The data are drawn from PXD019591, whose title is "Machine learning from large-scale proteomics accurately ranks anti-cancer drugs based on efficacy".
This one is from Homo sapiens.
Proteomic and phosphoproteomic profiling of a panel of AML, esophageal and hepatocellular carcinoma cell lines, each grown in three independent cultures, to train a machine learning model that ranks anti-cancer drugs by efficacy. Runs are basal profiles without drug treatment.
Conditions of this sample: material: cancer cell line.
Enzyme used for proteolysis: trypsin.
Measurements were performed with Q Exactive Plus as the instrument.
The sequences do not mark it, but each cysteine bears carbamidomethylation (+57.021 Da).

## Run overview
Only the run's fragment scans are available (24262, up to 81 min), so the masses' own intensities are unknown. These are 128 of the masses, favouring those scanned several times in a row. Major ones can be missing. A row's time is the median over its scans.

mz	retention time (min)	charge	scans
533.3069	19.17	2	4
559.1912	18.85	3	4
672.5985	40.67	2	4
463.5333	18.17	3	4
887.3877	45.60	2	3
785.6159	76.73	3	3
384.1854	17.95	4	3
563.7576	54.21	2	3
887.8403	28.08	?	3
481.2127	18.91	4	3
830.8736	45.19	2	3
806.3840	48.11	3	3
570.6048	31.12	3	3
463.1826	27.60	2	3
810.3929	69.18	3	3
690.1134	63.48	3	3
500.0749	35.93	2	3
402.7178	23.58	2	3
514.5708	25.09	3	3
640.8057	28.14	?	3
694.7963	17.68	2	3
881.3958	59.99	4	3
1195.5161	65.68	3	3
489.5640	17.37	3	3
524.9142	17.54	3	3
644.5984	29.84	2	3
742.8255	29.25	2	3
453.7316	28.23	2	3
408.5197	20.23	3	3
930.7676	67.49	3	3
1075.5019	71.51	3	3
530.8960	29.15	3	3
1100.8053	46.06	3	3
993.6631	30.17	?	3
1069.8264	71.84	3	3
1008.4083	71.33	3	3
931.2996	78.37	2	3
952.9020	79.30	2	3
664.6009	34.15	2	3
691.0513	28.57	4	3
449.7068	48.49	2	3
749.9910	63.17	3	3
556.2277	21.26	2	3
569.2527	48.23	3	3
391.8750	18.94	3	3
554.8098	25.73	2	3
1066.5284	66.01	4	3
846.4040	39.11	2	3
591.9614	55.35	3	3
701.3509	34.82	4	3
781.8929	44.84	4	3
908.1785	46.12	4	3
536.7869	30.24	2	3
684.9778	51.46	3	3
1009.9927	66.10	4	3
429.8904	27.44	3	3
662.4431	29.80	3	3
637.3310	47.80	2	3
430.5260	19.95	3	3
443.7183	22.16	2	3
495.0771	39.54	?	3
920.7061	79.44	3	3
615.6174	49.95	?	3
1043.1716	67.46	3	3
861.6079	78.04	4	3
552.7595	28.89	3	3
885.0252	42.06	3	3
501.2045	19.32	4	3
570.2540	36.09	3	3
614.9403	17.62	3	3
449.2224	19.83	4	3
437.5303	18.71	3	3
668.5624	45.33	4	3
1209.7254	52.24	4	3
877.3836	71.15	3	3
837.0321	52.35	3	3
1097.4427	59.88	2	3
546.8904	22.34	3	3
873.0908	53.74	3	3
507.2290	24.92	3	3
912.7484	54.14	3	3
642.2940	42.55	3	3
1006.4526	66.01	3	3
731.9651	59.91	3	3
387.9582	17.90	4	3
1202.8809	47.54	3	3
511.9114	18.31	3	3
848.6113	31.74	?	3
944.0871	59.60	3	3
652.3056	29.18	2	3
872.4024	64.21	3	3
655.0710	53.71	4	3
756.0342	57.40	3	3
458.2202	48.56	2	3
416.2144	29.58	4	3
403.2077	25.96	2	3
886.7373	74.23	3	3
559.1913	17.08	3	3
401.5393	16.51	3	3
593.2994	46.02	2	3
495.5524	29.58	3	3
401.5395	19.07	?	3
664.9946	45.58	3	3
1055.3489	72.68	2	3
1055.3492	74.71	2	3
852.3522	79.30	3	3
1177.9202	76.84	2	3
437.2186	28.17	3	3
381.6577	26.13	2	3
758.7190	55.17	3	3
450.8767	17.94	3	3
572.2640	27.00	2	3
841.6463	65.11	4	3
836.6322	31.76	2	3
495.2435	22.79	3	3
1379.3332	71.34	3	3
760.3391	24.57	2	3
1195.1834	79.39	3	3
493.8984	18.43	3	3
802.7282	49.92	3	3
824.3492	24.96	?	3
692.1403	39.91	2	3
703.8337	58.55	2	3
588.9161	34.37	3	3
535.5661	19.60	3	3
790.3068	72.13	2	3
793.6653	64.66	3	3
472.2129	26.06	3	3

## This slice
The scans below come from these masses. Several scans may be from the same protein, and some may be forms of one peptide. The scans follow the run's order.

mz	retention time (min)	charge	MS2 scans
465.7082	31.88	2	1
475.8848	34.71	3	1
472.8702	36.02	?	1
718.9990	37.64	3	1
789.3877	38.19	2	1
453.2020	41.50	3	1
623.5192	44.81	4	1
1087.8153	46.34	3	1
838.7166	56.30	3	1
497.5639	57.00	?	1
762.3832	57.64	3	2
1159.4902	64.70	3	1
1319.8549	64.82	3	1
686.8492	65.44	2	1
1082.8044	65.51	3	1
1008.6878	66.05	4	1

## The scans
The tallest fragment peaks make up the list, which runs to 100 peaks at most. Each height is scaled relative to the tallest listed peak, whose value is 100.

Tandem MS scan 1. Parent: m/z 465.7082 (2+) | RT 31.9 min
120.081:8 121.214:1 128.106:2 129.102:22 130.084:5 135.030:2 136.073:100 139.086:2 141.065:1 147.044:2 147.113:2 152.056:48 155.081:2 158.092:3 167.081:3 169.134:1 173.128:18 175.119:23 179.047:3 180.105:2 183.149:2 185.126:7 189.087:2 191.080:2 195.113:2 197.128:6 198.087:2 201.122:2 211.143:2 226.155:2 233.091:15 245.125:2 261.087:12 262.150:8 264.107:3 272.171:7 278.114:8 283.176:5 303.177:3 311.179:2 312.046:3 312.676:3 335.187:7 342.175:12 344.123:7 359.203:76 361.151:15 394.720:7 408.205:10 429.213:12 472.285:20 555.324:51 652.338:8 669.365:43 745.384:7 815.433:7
Candidate peptides:
1. YNT[Phospho]LPSR	confident, 99%
Ions assigned:
- 136.073: imm(Y)
- 158.092: y1-NH3
- 175.119: y1
- 183.149: int(LP-CO)
- 211.143: int(LP)
- 245.125: y2-NH3
- 261.087: b2-NH3
- 262.150: y2
- 278.114: b2
- 335.187: y6-H3PO4++
- 342.175: y3-NH3
- 359.203: y3
- 361.151: b3-H3PO4
- 472.285: y4
- 555.324: y5-H3PO4
- 669.365: y6-H3PO4

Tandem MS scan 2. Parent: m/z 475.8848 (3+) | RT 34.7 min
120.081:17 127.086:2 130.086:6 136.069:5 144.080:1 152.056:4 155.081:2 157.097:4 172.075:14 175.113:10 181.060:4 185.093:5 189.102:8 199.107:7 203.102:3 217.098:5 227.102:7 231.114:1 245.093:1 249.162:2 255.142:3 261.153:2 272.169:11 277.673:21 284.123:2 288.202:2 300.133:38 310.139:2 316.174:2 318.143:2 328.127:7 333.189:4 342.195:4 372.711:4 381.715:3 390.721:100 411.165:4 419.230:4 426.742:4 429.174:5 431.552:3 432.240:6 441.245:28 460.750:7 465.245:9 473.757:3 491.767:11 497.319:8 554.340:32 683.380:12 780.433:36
Candidate peptides:
1. ES[Phospho]FTTPEGPKPR	confident, 98%
Ions assigned:
- 120.081: imm(F)
- 127.086: int(GP-CO)
- 155.081: int(GP)
- 185.093: int(TT-H2O)
- 199.107: int(TP)
- 203.102: int(TT)
- 227.102: int(PE)
- 249.162: y4++
- 255.142: y2-NH3
- 272.169: y2
- 277.673: y5++
- 284.123: int(PEG)
- 333.189: y6-H2O++
- 342.195: y6++
- 381.715: y7-H2O++
- 390.721: y7++
- 432.240: y8-H2O++
- 441.245: y8++
- 491.767: y9++
- 497.319: y4
- 554.340: y5
- 683.380: y6
- 780.433: y7

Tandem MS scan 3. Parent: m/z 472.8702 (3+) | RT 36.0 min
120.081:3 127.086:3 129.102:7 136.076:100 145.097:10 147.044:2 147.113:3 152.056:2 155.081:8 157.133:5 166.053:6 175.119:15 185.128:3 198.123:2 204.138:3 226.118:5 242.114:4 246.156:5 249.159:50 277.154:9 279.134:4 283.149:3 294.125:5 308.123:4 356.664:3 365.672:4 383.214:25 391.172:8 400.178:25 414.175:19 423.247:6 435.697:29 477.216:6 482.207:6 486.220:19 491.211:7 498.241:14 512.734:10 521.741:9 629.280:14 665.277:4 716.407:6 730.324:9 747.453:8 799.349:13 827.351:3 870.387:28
Candidate peptides:
1. YLATAS[Phospho]TMDHAR	probable, 90%
2. YLATAST[Phospho]MDHAR	unlikely, 5%
Ions assigned (top candidate):
- 136.076: imm(Y)
- 157.133: int(LA-CO)
- 175.119: y1
- 185.128: int(LA)
- 246.156: y2
- 249.159: a2
- 277.154: b2
- 356.664: y6-H2O++
- 365.672: y6++
- 383.214: y3
- 400.178: y7-H3PO4++
- 435.697: y8-H3PO4++
- 486.220: y9-H3PO4++
- 498.241: y4
- 521.741: y10-H3PO4++
- 629.280: y5
- 730.324: y6
- 799.349: y7-H3PO4
- 870.387: y8-H3PO4

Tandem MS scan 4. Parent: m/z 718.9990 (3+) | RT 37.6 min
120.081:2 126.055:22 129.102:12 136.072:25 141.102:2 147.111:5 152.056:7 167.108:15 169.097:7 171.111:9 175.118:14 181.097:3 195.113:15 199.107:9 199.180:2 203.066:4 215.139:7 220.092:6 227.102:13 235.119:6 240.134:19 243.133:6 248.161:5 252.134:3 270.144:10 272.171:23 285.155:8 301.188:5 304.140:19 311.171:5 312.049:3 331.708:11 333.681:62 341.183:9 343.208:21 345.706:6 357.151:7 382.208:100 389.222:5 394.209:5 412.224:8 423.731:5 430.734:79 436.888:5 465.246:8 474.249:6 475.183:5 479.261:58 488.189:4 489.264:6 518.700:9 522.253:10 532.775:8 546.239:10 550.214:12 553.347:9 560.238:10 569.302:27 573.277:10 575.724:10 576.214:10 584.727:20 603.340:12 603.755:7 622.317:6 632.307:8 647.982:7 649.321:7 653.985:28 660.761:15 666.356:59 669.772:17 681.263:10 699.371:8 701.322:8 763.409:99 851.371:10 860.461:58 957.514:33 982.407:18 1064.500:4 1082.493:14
Candidate peptides:
1. YSTLHTQS[Phospho]AEPPPPPEPAR	possible, 45%
2. YS[Phospho]TLHTQSAEPPPPPEPAR	unlikely, 20%
3. YSTLHT[Phospho]QSAEPPPPPEPAR	unlikely, 10%
4. YST[Phospho]LHTQSAEPPPPPEPAR	unlikely, 10%
Ions assigned (top candidate):
- 141.102: int(PA-CO)
- 169.097: int(PA)
- 175.118: y1
- 195.113: int(PP)
- 199.107: int(EP-CO)
- 215.139: int(TL)
- 227.102: int(EP)
- 285.155: y5++
- 333.681: y6++
- 343.208: y3
- 382.208: y7++
- 430.734: y8++
- 479.261: y9++
- 569.302: y5
- 666.356: y6
- 763.409: y7
- 860.461: y8
- 957.514: y9

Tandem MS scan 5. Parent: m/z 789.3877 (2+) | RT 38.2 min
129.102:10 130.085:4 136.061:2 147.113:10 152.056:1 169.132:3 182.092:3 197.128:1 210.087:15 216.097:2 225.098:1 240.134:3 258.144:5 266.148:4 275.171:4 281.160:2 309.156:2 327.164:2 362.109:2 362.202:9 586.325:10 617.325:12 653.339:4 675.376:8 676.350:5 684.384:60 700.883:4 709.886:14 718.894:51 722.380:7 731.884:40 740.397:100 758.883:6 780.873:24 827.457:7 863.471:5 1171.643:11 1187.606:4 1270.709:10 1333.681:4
Candidate peptides: no confident match

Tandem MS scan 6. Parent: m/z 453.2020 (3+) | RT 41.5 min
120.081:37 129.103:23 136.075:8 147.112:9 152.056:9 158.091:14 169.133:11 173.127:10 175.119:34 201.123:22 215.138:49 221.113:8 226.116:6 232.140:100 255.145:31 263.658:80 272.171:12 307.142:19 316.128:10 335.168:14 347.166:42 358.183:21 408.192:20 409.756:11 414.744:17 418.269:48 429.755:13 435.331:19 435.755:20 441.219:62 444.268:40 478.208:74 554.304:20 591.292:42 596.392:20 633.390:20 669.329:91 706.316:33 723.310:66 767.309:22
Candidate peptides:
1. RSNT[Phospho]LDIMDGR	probable, 90%
2. RS[Phospho]NTLDIMDGR	unlikely, 5%
Ions assigned (top candidate):
- 158.091: y1-NH3
- 175.119: y1
- 221.113: b4-H3PO4++
- 232.140: y2
- 335.168: b6-H3PO4++
- 347.166: y3
- 358.183: b3
- 441.219: b4-H3PO4
- 478.208: y4
- 554.304: b5-H3PO4
- 591.292: y5
- 669.329: b6-H3PO4
- 706.316: y6
- 767.309: b6

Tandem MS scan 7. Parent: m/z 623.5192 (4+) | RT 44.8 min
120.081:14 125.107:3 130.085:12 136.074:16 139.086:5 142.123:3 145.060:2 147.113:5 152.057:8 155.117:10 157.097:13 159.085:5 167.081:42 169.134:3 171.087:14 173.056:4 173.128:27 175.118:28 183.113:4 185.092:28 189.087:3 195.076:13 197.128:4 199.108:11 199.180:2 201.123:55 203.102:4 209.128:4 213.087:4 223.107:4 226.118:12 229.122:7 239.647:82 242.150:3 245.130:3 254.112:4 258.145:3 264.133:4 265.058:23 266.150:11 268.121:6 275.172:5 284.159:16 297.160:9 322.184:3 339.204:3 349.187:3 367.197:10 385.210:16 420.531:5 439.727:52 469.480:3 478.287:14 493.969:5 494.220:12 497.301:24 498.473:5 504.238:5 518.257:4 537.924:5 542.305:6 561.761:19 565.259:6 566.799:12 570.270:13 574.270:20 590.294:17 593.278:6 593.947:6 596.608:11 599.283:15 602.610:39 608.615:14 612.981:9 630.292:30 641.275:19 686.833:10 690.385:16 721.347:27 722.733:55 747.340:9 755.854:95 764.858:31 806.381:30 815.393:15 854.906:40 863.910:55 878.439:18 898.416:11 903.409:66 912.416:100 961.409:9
Candidate peptides:
1. LSTTPS[Phospho]PTSS[Phospho]LHEDGVEDFRR	possible, 45%
2. LSTT[Phospho]PSPTSS[Phospho]LHEDGVEDFRR	unlikely, 25%
3. LST[Phospho]TPSPTSS[Phospho]LHEDGVEDFRR	unlikely, 10%
4. LSTTPS[Phospho]PTS[Phospho]SLHEDGVEDFRR	unlikely, 5%
Ions assigned (top candidate):
- 120.081: imm(F)
- 173.128: a2
- 175.118: y1
- 183.113: b2-H2O
- 201.123: b2
- 239.647: y3++
- 284.159: b3-H2O
- 297.160: y4++
- 385.210: b4-H2O
- 420.531: y10+++
- 439.727: y7++
- 478.287: y3
- 561.761: y9++
- 630.292: y10++
- 686.833: y11++
- 721.347: y12-H3PO4++
- 764.858: y13-H3PO4++
- 815.393: y14-H3PO4++
- 863.910: y15-H3PO4++
- 878.439: y7

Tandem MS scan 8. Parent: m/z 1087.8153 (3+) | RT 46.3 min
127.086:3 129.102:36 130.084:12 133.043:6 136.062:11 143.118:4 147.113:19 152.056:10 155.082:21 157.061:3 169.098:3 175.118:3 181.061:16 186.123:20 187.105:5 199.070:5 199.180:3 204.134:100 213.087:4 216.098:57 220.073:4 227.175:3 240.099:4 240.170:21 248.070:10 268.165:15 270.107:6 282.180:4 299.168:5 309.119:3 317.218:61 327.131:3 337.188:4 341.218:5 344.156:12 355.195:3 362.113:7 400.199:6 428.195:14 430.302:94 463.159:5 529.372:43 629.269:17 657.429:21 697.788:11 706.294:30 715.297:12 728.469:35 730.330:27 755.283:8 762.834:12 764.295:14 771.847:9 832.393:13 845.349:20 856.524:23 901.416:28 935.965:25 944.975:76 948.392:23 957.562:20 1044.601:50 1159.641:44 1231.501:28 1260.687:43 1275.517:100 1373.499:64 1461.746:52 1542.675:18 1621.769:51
Candidate peptides:
1. SQQSSGRTS[Phospho]GSDDPGICSNTDSTQAQVLLGK	unlikely, 35%
2. SQQSSGRTSGS[Phospho]DDPGICSNTDSTQAQVLLGK	unlikely, 35%
3. SQQS[Phospho]SGRTSGSDDPGICSNTDSTQAQVLLGK	unlikely, 10%
4. SQQSS[Phospho]GRTSGSDDPGICSNTDSTQAQVLLGK	unlikely, 10%
Ions assigned (top candidate):
- 127.086: int(PG-CO)
- 129.102: y1-H2O
- 130.084: y1-NH3
- 133.043: imm(C(cam))
- 147.113: y1
- 155.082: int(PG)
- 186.123: y2-H2O
- 187.105: y2-NH3
- 199.070: b2-NH3
- 199.180: int(LL-CO)
- 204.134: y2
- 213.087: int(DP)
- 216.098: b2
- 220.073: int(CS-CO)
- 227.175: int(LL)
- 248.070: int(CS)
- 268.165: int(PGI)
- 270.107: int(DPG)
- 317.218: y3
- 327.131: b3-NH3
- 341.218: int(QVL)
- 344.156: b3
- 362.113: int(CSN)
- 428.195: int(PGIC)
- 430.302: y4
- 463.159: int(CSNT)
- 529.372: y5
- 629.269: int(PGICSN)
- 657.429: y6
- 715.297: b15-H3PO4++
- 728.469: y7
- 755.283: b15-H2O++
- 764.295: b15++
- 771.847: b16-H3PO4++
- 832.393: b8
- 856.524: y8
- 901.416: b9-H3PO4
- 935.965: y18-H2O++
- 944.975: y18++
- 957.562: y9
- 1044.601: y10
- 1159.641: y11
- 1260.687: y12
- 1275.517: b13-H3PO4
- 1373.499: b13
- 1461.746: y14
- 1542.675: b16-H3PO4
- 1621.769: y15

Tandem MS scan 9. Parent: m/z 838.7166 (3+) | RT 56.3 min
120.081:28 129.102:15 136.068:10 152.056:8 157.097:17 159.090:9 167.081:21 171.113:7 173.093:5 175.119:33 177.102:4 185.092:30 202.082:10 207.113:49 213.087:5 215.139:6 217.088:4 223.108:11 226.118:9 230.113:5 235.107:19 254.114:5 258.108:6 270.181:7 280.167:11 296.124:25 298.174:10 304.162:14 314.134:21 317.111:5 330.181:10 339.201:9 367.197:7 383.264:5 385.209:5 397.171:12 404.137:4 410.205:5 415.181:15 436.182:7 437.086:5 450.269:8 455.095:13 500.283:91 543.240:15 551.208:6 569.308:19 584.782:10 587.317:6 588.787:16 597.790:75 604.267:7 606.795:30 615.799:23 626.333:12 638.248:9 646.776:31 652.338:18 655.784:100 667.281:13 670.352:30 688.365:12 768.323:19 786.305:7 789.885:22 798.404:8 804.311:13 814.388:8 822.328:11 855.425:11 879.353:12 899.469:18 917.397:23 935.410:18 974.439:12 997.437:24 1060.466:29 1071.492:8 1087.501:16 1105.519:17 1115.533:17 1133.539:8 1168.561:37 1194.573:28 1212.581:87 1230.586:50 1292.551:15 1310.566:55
Candidate peptides:
1. SFNSDSPSIIGVPSETQTS[Phospho]PVER	probable, 95%
Ions assigned:
- 120.081: imm(F)
- 129.102: int(GV-CO)
- 157.097: int(GV)
- 167.081: int(SP-H2O)
- 171.113: int(IG)
- 175.119: y1
- 185.092: int(SP)
- 202.082: int(NS)
- 207.113: a2
- 230.113: int(TQ)
- 235.107: b2
- 270.181: int(IGV)
- 280.167: int(PSI-H2O)
- 296.124: int(PSE-H2O)
- 298.174: int(PSI)
- 304.162: y2
- 314.134: int(PSE)
- 317.111: int(NSD)
- 383.264: int(IIGV)
- 385.209: int(SPSI)
- 415.181: int(PSET)
- 436.182: b4
- 500.283: y4
- 543.240: int(PSETQ)
- 551.208: b5
- 569.308: y5-H3PO4
- 606.795: y11-H3PO4++
- 638.248: b6
- 646.776: y11-H2O++
- 655.784: y11++
- 667.281: y5
- 670.352: y6-H3PO4
- 768.323: y6
- 798.404: y7-H3PO4
- 804.311: b8-H2O
- 822.328: b8
- 879.353: y7-NH3
- 899.469: y8-H3PO4
- 917.397: b9-H2O
- 935.410: b9
- 997.437: y8
- 1087.501: b11-H2O
- 1105.519: b11
- 1115.533: y10-H3PO4
- 1212.581: y11-H3PO4
- 1292.551: y11-H2O
- 1310.566: y11

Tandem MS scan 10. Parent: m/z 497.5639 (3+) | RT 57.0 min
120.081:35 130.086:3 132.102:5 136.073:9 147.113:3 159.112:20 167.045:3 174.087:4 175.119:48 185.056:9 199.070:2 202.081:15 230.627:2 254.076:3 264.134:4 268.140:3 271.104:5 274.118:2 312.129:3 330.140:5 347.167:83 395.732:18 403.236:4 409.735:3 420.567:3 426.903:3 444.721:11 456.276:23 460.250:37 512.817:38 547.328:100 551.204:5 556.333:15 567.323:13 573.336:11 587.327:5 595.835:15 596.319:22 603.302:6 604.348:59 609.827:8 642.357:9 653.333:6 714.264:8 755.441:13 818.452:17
Candidate peptides:
1. SNS[Phospho]LRLS[Phospho]LIGDR	confident, 99%
Ions assigned:
- 174.087: y3++
- 175.119: y1
- 185.056: b2-NH3
- 202.081: b2
- 230.627: y4++
- 271.104: b3-H3PO4
- 330.140: y3-NH3
- 347.167: y3
- 456.276: y8-H3PO4++
- 460.250: y4
- 512.817: y9-H3PO4++
- 573.336: y5
- 596.319: y10-H3PO4++
- 642.357: y6-H3PO4
- 653.333: y11-H3PO4++
- 755.441: y7-H3PO4

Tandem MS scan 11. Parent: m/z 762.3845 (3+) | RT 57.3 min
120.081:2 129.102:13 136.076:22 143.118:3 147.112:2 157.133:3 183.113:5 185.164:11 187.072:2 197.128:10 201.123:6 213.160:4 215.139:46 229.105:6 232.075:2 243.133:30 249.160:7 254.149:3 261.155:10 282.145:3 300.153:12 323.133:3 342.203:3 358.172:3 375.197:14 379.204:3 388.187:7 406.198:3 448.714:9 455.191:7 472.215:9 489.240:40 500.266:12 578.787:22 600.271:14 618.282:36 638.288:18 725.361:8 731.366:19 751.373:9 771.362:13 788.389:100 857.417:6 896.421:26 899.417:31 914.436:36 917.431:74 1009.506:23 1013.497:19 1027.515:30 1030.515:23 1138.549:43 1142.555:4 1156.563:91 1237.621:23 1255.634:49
Candidate peptides:
1. ELYLSHNGIEVIEGLENNNK	confident, 99%
Ions assigned:
- 129.102: y1-H2O
- 136.076: imm(Y)
- 147.112: y1
- 183.113: int(LS-H2O)
- 185.164: int(VI-CO)
- 187.072: int(EG)
- 201.123: int(LS)
- 213.160: int(VI)
- 215.139: a2
- 243.133: b2
- 261.155: y2
- 282.145: int(GIE-H2O)
- 300.153: int(GIE)
- 342.203: int(IEV)
- 358.172: y3-NH3
- 375.197: y3
- 388.187: b3-H2O
- 406.198: b3
- 448.714: b8-H2O++
- 472.215: y4-NH3
- 489.240: y4
- 578.787: b10++
- 600.271: y5-H2O
- 618.282: y5
- 725.361: b6-H2O
- 731.366: y6
- 771.362: y7-NH3
- 788.389: y7
- 857.417: b7
- 896.421: b8-H2O
- 899.417: y8-H2O
- 914.436: b8
- 917.431: y8
- 1009.506: b9-H2O
- 1013.497: y9-NH3
- 1027.515: b9
- 1030.515: y9
- 1138.549: b10-H2O
- 1156.563: b10
- 1237.621: b11-H2O
- 1255.634: b11

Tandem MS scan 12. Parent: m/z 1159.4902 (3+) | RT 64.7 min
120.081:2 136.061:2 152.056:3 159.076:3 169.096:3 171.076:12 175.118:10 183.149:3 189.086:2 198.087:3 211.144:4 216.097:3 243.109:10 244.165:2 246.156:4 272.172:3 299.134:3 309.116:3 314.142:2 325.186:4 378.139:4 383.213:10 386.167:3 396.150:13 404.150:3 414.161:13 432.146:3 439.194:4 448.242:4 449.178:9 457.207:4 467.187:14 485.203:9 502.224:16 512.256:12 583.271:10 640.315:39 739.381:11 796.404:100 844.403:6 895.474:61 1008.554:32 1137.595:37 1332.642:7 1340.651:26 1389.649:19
Candidate peptides:
1. TSAGNAPLNEEINIAS[Phospho]S[Phospho]DS[Phospho]EVEIVGVQEHAR	likely, 75%
Ions assigned:
- 159.076: int(SA)
- 169.096: int(AP)
- 171.076: b2-H2O
- 175.118: y1
- 183.149: int(PL-CO)
- 189.086: b2
- 198.087: int(SAG-H2O)
- 211.144: int(PL)
- 216.097: int(SAG)
- 243.109: int(AGN)
- 246.156: y2
- 299.134: b4-H2O
- 325.186: int(PLN)
- 383.213: y3
- 414.161: b5-NH3
- 448.242: y8++
- 485.203: b6-NH3
- 502.224: b6
- 512.256: y4
- 583.271: int(PLNEE)
- 640.315: y5
- 739.381: y6
- 796.404: y7
- 895.474: y8
- 1008.554: y9
- 1137.595: y10

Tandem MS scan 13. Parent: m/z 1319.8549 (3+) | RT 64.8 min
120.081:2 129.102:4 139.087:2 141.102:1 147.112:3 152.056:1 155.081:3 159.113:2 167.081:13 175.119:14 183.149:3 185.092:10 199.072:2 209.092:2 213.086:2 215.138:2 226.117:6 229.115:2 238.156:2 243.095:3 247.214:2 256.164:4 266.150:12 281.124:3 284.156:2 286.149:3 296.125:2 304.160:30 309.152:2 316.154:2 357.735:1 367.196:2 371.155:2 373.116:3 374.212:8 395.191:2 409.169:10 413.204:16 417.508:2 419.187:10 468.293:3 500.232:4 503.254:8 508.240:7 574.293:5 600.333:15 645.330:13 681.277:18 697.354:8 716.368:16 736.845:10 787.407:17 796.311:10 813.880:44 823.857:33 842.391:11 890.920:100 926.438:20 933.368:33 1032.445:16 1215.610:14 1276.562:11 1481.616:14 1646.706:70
Candidate peptides:
1. [Acetyl]-AEPSVESSS[Phospho]PGGSATSDDHEFDPSADMLVHDFDDER	possible, 45%
2. [Acetyl]-AEPS[Phospho]VESSSPGGSATSDDHEFDPSADMLVHDFDDER	unlikely, 20%
3. [Acetyl]-AEPSVES[Phospho]SSPGGSATSDDHEFDPSADMLVHDFDDER	unlikely, 10%
4. [Acetyl]-AEPSVESS[Phospho]SPGGSATSDDHEFDPSADMLVHDFDDER	unlikely, 5%
Ions assigned (top candidate):
- 120.081: imm(F)
- 155.081: int(PG)
- 167.081: int(PS-H2O)
- 175.119: y1
- 185.092: int(PS)
- 213.086: int(DP)
- 243.095: b2
- 286.149: y2-H2O
- 304.160: y2
- 371.155: int(DPSA)
- 409.169: b4-H2O
- 413.204: int(EPSV)
- 419.187: y3
- 500.232: int(PSVES)
- 508.240: b5-H2O
- 681.277: y5
- 796.311: y6
- 823.857: y14++
- 933.368: y7
- 1032.445: y8
- 1276.562: y10
- 1481.616: y27++
- 1646.706: y14

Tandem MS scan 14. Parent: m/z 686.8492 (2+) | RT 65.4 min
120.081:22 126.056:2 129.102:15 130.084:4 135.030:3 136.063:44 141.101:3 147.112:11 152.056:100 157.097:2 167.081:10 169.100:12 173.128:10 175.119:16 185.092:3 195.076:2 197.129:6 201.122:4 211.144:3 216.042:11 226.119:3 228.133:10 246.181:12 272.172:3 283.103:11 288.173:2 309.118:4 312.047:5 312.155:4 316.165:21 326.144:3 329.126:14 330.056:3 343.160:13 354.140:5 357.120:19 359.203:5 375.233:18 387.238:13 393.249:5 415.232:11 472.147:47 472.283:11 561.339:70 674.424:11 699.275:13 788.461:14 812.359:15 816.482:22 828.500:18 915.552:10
Candidate peptides:
1. IY[Phospho]DLNIPAFVK	confident, 99%
Ions assigned:
- 120.081: imm(F)
- 129.102: y1-H2O
- 130.084: y1-NH3
- 147.112: y1
- 216.042: imm(Y(ph))
- 246.181: y2
- 316.165: int(PAF)
- 329.126: a2
- 343.160: int(DLN)
- 357.120: b2
- 393.249: y3
- 415.232: int(PAFV)
- 472.147: b3
- 561.339: y5
- 674.424: y6
- 699.275: b5
- 788.461: y7
- 812.359: b6

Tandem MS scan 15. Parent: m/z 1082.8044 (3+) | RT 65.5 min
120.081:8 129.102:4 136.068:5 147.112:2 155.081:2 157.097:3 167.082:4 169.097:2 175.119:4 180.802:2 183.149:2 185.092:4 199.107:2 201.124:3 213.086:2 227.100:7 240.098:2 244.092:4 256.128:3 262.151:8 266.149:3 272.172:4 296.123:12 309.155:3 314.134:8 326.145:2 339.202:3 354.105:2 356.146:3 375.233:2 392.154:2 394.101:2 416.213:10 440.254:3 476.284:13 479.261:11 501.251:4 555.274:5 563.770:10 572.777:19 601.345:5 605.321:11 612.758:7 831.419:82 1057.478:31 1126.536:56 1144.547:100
Candidate peptides:
1. ATT[Phospho]PQLTDVSEDLDQQS[Phospho]LPSEPEETLSR	unlikely, 35%
2. AT[Phospho]TPQLTDVSEDLDQQS[Phospho]LPSEPEETLSR	unlikely, 15%
3. ATT[Phospho]PQLTDVSEDLDQQSLPS[Phospho]EPEETLSR	unlikely, 10%
4. ATT[Phospho]PQLTDVS[Phospho]EDLDQQSLPSEPEETLSR	unlikely, 5%
Ions assigned (top candidate):
- 155.081: b2-H2O
- 157.097: int(PS-CO)
- 167.082: int(PS-H2O)
- 175.119: y1
- 185.092: int(PS)
- 199.107: int(EP-CO)
- 201.124: int(LS)
- 227.100: int(EP)
- 244.092: int(DQ)
- 256.128: b3-H3PO4
- 262.151: y2
- 296.123: int(PSE-H2O)
- 314.134: int(PSE)
- 339.202: int(PQL)
- 354.105: b3
- 356.146: int(EPE)
- 375.233: y3
- 416.213: y7++
- 476.284: y4
- 555.274: int(PQLTD)
- 563.770: y10-H2O++
- 572.777: y10++
- 605.321: y5
- 831.419: y7
- 1126.536: y10-H2O
- 1144.547: y10

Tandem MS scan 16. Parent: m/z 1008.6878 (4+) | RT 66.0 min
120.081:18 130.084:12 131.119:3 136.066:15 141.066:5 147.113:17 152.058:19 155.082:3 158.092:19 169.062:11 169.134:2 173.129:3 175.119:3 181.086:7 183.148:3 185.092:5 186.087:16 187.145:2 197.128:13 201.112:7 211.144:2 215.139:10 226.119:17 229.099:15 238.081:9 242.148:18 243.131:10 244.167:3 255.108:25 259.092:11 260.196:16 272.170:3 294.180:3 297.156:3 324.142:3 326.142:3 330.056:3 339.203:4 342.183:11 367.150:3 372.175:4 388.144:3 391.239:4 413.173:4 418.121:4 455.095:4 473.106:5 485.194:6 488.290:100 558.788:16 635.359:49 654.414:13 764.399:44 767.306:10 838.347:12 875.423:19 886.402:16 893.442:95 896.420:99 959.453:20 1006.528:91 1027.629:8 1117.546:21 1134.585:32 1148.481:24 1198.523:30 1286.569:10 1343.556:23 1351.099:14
Candidate peptides:
1. NAS[Phospho]ASFQELEDKKELS[Phospho]EESEDEELQLEEFPMLK	unlikely, 25%
2. NAS[Phospho]ASFQELEDKKELSEES[Phospho]EDEELQLEEFPMLK	unlikely, 25%
3. NASAS[Phospho]FQELEDKKELS[Phospho]EESEDEELQLEEFPMLK	unlikely, 15%
4. NASAS[Phospho]FQELEDKKELSEES[Phospho]EDEELQLEEFPMLK	unlikely, 10%
Ions assigned (top candidate):
- 120.081: imm(F)
- 130.084: y1-NH3
- 147.113: y1
- 158.092: a2
- 169.062: b2-NH3
- 186.087: b2
- 229.099: int(PM)
- 242.148: int(LQ)
- 255.108: b3-H3PO4
- 259.092: int(EE)
- 260.196: y2
- 326.142: b4-H3PO4
- 342.183: int(PML)
- 372.175: int(ELE)
- 391.239: y3
- 413.173: b5-H3PO4
- 488.290: y4
- 558.788: y9-H2O++
- 635.359: y5
- 764.399: y6
- 875.423: y14++
- 893.442: y7
- 1006.528: y8
- 1134.585: y9

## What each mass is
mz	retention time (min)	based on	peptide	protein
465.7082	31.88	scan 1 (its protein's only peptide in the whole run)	YNT[Phospho]LPSR	FMNL2 (rests on one peptide)
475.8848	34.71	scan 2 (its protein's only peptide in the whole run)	ES[Phospho]FTTPEGPKPR	SLBP (rests on one peptide)
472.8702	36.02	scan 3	YLATAS[Phospho]TMDHAR (site uncertain)	MBP
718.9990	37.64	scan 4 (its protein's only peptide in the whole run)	YSTLHTQS[Phospho]AEPPPPPEPAR (site uncertain)	CD99L2 (rests on one peptide)
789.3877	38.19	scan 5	unlabelled	-
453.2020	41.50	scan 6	RSNT[Phospho]LDIMDGR (site uncertain)	FRYL
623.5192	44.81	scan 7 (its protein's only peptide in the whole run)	LSTTPS[Phospho]PTSS[Phospho]LHEDGVEDFRR (site uncertain)	TOX4 (rests on one peptide)
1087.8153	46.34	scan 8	SQQSSGRTS[Phospho]GSDDPGICSNTDSTQAQVLLGK (site uncertain)	EHBP1
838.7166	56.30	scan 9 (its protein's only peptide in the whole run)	SFNSDSPSIIGVPSETQTS[Phospho]PVER	KIAA1958 (rests on one peptide)
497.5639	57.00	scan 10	SNS[Phospho]LRLS[Phospho]LIGDR	FRYL
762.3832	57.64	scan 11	ELYLSHNGIEVIEGLENNNK	PPP1R7
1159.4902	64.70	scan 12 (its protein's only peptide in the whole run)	TSAGNAPLNEEINIAS[Phospho]S[Phospho]DS[Phospho]EVEIVGVQEHAR (uncertain)	ARK2N, if the peptide is right (rests on one peptide)
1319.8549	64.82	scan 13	[Acetyl]-AEPSVESSS[Phospho]PGGSATSDDHEFDPSADMLVHDFDDER (only a guess)	MIER1, if the peptide is right
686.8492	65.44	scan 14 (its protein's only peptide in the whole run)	IY[Phospho]DLNIPAFVK	NCK2 (rests on one peptide)
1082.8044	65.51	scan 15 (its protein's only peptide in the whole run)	ATT[Phospho]PQLTDVSEDLDQQS[Phospho]LPSEPEETLSR (only a guess)	RETREG2, if the peptide is right (rests on one peptide)
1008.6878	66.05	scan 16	NAS[Phospho]ASFQELEDKKELS[Phospho]EESEDEELQLEEFPMLK (only a guess)	DNAJC2, if the peptide is right

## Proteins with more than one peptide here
- Scans 6 and 10: 2 peptides of Protein furry homolog-like (FRYL, O94915). These scans cover residues 1939-1950 and 1956-1966 of its 3013 residues.